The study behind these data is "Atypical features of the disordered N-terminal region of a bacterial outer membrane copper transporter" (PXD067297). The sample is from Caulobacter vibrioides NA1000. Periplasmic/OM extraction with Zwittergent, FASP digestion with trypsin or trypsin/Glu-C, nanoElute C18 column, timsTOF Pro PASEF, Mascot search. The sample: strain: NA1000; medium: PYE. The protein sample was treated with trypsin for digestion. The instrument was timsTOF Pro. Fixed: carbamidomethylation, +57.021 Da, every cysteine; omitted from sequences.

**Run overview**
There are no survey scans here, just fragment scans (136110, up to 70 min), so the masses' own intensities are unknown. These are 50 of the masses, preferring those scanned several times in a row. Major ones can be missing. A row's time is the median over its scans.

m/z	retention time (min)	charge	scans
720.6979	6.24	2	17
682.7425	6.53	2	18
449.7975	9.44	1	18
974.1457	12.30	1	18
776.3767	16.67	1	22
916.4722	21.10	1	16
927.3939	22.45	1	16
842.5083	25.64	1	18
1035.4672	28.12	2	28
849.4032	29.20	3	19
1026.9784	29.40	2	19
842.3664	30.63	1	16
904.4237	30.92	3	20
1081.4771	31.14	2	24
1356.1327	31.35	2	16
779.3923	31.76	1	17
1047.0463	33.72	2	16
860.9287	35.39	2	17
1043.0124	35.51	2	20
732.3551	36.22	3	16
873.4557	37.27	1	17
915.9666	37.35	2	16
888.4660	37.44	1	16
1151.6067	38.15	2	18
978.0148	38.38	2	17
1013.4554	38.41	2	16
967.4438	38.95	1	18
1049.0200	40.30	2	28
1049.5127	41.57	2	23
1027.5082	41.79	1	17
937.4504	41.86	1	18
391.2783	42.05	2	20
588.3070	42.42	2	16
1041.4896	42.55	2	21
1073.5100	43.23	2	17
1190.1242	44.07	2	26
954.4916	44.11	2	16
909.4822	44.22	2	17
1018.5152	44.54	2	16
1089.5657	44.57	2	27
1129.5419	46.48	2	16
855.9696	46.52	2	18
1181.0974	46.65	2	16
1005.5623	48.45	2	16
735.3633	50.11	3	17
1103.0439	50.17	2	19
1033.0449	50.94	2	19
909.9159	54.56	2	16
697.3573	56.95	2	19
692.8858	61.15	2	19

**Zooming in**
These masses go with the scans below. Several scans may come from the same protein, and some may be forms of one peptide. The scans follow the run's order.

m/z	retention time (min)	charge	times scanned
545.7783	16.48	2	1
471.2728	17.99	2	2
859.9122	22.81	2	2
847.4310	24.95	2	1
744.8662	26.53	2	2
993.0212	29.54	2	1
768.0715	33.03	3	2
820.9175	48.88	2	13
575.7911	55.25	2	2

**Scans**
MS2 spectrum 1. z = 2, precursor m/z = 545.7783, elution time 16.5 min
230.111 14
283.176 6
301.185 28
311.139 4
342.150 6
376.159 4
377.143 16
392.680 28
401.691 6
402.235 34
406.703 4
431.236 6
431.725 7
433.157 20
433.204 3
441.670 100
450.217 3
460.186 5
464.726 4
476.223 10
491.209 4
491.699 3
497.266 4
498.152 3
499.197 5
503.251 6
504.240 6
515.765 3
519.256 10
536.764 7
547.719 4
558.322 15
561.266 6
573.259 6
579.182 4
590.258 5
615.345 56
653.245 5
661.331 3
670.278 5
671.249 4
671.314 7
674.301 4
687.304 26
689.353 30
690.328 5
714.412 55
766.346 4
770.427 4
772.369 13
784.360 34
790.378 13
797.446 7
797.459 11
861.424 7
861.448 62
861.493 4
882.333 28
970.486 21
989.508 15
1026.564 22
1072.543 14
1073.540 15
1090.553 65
Candidate sequences:
* TQM(ox)VGGVTPGK [99%]
Source protein: Succinate--CoA ligase [ADP-forming] subunit alpha (sucD, A0A0H3C3C4)
Assigned peaks: 1090.553 [precursor], 861.448 [y9], 615.345 [y7], 714.412 [y8], 402.235 [y4], 301.185 [y3], 377.143 [b3], 558.322 [y6], 989.508 [y10], 230.111 [b2], 772.369 [b8-18], 790.378 [b8], 476.223 [b4], 797.446 [y9-64], 671.314 [b7-18], 431.236 [y9^2+], 283.176 [y3-18], 590.258 [b6]

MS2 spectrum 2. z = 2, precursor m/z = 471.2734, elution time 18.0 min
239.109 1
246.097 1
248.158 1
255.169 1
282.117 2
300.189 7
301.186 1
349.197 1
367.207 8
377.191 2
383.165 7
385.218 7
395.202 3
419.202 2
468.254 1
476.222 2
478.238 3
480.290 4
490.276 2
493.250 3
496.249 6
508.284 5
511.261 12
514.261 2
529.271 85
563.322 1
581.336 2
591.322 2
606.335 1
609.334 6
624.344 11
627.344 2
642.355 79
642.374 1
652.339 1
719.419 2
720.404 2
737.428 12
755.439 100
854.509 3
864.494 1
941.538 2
Candidate sequences:
* SVLIGSHTK [99%]
Source protein: Succinate--CoA ligase [ADP-forming] subunit alpha (sucD, A0A0H3C3C4)
Assigned peaks: 755.439 [y7], 529.271 [y5], 642.355 [y6], 511.261 [y5-18], 737.428 [y7-18], 624.344 [y6-18], 367.207 [y3-18], 385.218 [y3], 383.165 [internal-GSHT], 300.189 [b3], 395.202 [internal-IGSH], 854.509 [y8], 941.538 [precursor], 282.117 [internal-GSH], 248.158 [y2]

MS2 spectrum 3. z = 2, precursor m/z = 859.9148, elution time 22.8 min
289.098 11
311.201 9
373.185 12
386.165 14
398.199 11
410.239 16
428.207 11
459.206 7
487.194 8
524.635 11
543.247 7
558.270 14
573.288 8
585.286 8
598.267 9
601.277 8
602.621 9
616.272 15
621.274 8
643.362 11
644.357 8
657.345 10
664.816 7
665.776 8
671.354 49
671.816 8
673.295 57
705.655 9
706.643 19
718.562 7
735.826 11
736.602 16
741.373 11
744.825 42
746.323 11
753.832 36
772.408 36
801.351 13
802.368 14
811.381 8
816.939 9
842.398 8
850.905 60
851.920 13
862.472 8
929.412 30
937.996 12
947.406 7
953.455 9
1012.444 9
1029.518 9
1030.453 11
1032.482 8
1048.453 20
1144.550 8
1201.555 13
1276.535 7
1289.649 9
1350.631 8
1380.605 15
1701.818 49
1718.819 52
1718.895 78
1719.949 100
Candidate sequences:
* VICQGITGAQGTFHTE [70%]
Source protein: Succinate--CoA ligase [ADP-forming] subunit alpha (sucD, A0A0H3C3C4), if the peptide is right
Assigned peaks: 850.905 [precursor-18^2+], 673.295 [y6-18], 671.354 [b6], 744.825 [y14-18^2+], 772.408 [b7], 753.832 [y14^2+], 929.412 [y9-18], 1048.453 [y10], 616.272 [y5-18], 558.270 [b5], 386.165 [y3], 801.351 [y7-18], 1201.555 [y12-17], 373.185 [b3], 1030.453 [y10-18], 601.277 [y12-17^2+], 664.816 [y13-18^2+], 947.406 [y9]

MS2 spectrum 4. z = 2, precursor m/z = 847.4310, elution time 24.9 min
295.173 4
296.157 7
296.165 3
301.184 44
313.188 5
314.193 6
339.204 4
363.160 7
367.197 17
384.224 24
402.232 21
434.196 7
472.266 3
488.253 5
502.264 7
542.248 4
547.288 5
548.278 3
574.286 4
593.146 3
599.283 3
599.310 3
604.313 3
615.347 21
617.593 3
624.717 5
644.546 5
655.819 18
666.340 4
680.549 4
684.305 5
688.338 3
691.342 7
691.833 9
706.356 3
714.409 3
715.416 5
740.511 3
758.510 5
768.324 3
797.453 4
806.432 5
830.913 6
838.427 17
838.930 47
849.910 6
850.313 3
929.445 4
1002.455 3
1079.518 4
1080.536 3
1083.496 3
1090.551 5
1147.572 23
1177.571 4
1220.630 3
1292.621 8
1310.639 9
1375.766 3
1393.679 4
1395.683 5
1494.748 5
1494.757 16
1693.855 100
Against scan 1, this peptide measures about 603.31 Da heavier. Recurring here: that scan's y3, y4, y7 and y8. Moved by the same mass: that scan's b4 to 1079.518 (b10 here), b8 to 1393.679 (b14 here).
Candidate sequences:
* QAIAYGTQM(ox)VGGVTPGK [99%]
Source protein: Succinate--CoA ligase [ADP-forming] subunit alpha (sucD, A0A0H3C3C4)
Assigned peaks: 1693.855 [precursor], 838.930 [precursor-17^2+], 301.184 [y3], 384.224 [b4], 1147.572 [y12], 615.347 [y7], 402.232 [y4], 655.819 [y13^2+], 367.197 [b4-17], 838.427 [precursor-18^2+], 1494.757 [y15], 1310.639 [y13], 1292.621 [b13], 691.342 [y14^2+], 296.157 [b3-17], 547.288 [b5], 1090.551 [y11], 313.188 [b3], 295.173 [b3-18], 1393.679 [b14], 1079.518 [b10], 574.286 [y12^2+], 797.453 [y9-64], 714.409 [y8], 604.313 [b6], 688.338 [b7-17]

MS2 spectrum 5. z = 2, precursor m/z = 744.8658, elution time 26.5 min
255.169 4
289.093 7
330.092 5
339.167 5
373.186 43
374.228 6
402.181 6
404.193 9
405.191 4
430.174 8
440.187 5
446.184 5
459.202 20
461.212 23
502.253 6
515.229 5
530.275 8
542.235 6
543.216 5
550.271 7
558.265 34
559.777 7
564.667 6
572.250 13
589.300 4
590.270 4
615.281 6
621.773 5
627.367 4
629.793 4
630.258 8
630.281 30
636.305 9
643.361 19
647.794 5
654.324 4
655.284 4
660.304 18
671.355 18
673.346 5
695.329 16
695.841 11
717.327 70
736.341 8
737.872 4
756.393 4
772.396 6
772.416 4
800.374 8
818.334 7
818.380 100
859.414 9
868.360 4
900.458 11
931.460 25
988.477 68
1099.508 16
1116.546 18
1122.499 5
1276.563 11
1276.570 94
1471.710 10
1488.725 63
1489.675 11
Candidate sequences:
* VICQGITGAQGTFH [99%]
Source protein: Succinate--CoA ligase [ADP-forming] subunit alpha (sucD, A0A0H3C3C4)
Assigned peaks: 818.380 [y8], 1276.570 [y12], 717.327 [y7], 988.477 [y10], 1488.725 [precursor], 373.186 [b3], 558.265 [b5], 630.281 [y12-17^2+], 931.460 [y9], 461.212 [y4], 459.202 [internal-ICQG], 643.361 [a6], 660.304 [y6], 1116.546 [y11], 671.355 [b6], 695.329 [y13^2+], 1099.508 [y11-17], 572.250 [y5-17], 900.458 [b9], 404.193 [y3], 736.341 [precursor-17^2+], 530.275 [a5], 800.374 [y8-18], 289.093 [internal-CQ], 402.181 [internal-ICQ], 772.396 [b7], 654.324 [b6-17], 629.793 [y12-18^2+]

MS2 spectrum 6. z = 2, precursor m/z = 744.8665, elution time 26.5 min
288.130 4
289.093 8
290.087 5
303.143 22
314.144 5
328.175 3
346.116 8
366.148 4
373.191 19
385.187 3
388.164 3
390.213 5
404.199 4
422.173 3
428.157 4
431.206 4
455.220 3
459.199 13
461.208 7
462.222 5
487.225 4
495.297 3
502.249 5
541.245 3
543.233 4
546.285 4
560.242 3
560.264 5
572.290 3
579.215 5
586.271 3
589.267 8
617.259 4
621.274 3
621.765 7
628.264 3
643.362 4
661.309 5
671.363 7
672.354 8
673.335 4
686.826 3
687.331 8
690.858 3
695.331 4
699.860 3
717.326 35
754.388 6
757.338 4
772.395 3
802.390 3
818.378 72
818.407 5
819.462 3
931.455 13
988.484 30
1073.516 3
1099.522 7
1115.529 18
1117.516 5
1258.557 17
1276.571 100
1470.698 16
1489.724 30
The same precursor as scan 5 and at about the same time. The peaks in common include scan 5's y3, y4, y7, y8, y9, y10, y12 and y13^2+.
Candidate sequences:
* VICQGITGAQGTFH [99%]
Source protein: Succinate--CoA ligase [ADP-forming] subunit alpha (sucD, A0A0H3C3C4)
Assigned peaks: 1276.571 [y12], 818.378 [y8], 717.326 [y7], 988.484 [y10], 303.143 [y2], 373.191 [b3], 1258.557 [y12-18], 931.455 [y9], 459.199 [internal-ICQG], 589.267 [y5], 346.116 [internal-CQG], 671.363 [b6], 1099.522 [y11-17], 461.208 [y4], 754.388 [b7-18], 314.144 [internal-GAQG], 643.362 [a6], 404.199 [y3], 695.331 [y13^2+], 686.826 [y13-17^2+], 772.395 [b7], 541.245 [b5-17]

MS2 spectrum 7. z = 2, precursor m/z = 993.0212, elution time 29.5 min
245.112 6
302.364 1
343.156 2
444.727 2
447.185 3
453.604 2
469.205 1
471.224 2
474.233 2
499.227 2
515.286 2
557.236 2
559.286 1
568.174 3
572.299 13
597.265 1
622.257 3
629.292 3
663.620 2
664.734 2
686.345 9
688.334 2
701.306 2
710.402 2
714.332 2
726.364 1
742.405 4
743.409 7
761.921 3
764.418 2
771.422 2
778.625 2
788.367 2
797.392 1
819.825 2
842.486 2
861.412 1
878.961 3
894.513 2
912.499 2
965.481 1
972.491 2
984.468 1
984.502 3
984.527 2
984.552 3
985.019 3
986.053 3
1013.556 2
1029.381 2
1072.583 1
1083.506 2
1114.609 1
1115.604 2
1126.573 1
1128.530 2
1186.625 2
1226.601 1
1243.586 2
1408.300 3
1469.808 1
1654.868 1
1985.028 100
Candidate sequences:
* QTTNAGLGQTTAVGIGGDPVK [90%]
Source protein: Succinate--CoA ligase [ADP-forming] subunit alpha (sucD, A0A0H3C3C4)
Assigned peaks: 1985.028 [precursor], 572.299 [y6], 686.345 [b7], 742.405 [y8], 761.921 [y17-18^2+], 984.502 [precursor-17^2+], 515.286 [y5], 912.499 [y10], 894.513 [y10-18], 1115.604 [y12 M+1], 1013.556 [y11], 972.491 [b10], 1114.609 [y12], 1226.601 [b13-17], 1469.808 [y16], 1654.868 [y18]

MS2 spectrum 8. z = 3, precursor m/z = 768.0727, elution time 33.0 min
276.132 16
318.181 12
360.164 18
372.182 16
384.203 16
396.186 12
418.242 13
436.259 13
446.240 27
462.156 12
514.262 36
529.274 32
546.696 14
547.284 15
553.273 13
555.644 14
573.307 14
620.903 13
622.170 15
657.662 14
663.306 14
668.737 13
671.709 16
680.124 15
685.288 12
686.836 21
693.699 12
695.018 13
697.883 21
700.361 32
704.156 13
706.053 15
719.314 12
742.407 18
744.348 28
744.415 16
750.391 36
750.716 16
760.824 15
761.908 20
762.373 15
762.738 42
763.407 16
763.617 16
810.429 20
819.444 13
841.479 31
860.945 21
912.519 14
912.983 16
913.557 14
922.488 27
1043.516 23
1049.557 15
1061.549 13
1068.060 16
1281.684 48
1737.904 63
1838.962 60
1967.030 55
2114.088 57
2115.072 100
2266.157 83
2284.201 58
Candidate sequences:
* AVFQTTNAGLGQTTAVGIGGDPVK [90%]
Source protein: Succinate--CoA ligase [ADP-forming] subunit alpha (sucD, A0A0H3C3C4)
Assigned peaks: 2115.072 [y22-17], 1737.904 [y19-18], 1838.962 [y20-18], 2114.088 [y22-18], 1967.030 [y21-18], 1281.684 [y14-18], 529.274 [b5-18], 841.479 [y9], 446.240 [b4], 1043.516 [b11-17], 697.883 [y15-18^2+], 761.908 [y17-18^2+], 742.407 [y8], 276.132 [internal-FQ], 762.373 [b7], 547.284 [b5], 912.519 [y10], 418.242 [a4], 318.181 [b3]

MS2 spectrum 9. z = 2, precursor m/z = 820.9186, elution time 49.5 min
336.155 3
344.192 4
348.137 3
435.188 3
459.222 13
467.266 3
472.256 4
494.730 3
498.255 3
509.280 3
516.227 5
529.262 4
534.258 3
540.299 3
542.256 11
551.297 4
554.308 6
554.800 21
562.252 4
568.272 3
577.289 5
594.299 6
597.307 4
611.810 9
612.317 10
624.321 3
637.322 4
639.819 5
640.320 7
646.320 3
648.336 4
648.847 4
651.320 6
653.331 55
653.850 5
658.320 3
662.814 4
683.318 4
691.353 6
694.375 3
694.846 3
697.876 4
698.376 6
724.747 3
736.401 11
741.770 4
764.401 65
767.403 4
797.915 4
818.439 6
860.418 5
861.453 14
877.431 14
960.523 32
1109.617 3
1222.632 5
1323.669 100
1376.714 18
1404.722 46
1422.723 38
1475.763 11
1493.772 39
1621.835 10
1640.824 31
Candidate sequences:
* GGQTHIGLPVFDTVAE [99%]
Source protein: Succinate--CoA ligase [ADP-forming] subunit alpha (sucD, A0A0H3C3C4)
Assigned peaks: 1323.669 [b13], 764.401 [b8], 653.331 [b13-18^2+], 1404.722 [b14-18], 1493.772 [b15], 1422.723 [b14], 960.523 [b10], 1640.824 [precursor], 877.431 [y8], 861.453 [b9], 459.222 [internal-PVFD], 1475.763 [b15-18], 612.317 [b12^2+ M+1], 611.810 [b12^2+], 594.299 [b6], 554.308 [b11^2+], 651.320 [b7], 1222.632 [b12], 516.227 [y5-18], 472.256 [b10-17^2+]

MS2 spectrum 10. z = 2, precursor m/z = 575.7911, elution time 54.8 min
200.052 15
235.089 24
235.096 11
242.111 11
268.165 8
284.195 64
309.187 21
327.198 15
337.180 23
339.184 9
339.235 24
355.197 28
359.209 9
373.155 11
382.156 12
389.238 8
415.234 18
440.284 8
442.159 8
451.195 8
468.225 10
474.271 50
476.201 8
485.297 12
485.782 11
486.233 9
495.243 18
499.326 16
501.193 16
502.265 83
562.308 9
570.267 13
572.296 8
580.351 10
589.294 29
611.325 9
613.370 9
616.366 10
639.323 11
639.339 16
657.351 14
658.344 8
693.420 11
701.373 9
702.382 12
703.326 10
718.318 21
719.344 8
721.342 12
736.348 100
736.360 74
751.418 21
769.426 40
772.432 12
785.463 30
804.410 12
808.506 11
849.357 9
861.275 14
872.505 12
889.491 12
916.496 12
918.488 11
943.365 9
Candidate sequences:
* IGIMPGSIFSE [99%]
Source protein: Succinate--CoA ligase [ADP-forming] subunit alpha (sucD, A0A0H3C3C4)
Assigned peaks: 736.348 [y7], 502.265 [internal-PGSIF], 284.195 [b3], 769.426 [b8], 589.294 [internal-PGSIFS], 355.197 [internal-PGSI], 235.089 [y2], 751.418 [b8-18], 415.234 [b4], 495.243 [y4], 916.496 [b9], 382.156 [y3], 242.111 [internal-PGS]

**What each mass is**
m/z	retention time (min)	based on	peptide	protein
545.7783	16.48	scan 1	TQM(ox)VGGVTPGK	sucD
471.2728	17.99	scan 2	SVLIGSHTK	sucD
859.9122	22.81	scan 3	VICQGITGAQGTFHTE (uncertain)	sucD, if the peptide is right
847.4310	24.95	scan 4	QAIAYGTQM(ox)VGGVTPGK	sucD
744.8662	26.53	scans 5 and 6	VICQGITGAQGTFH	sucD
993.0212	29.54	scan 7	QTTNAGLGQTTAVGIGGDPVK	sucD
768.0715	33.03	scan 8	AVFQTTNAGLGQTTAVGIGGDPVK	sucD
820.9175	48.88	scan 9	GGQTHIGLPVFDTVAE	sucD
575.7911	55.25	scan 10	IGIMPGSIFSE	sucD

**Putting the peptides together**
- Scans 1, 2, 4, 5, 6, 7, 8, 9 and 10: 8 peptides of Succinate--CoA ligase [ADP-forming] subunit alpha (sucD, A0A0H3C3C4). These scans cover residues 2-24, 27-59, 135-145 and 161-184 of its 294 residues. Scan 3 may belong here too.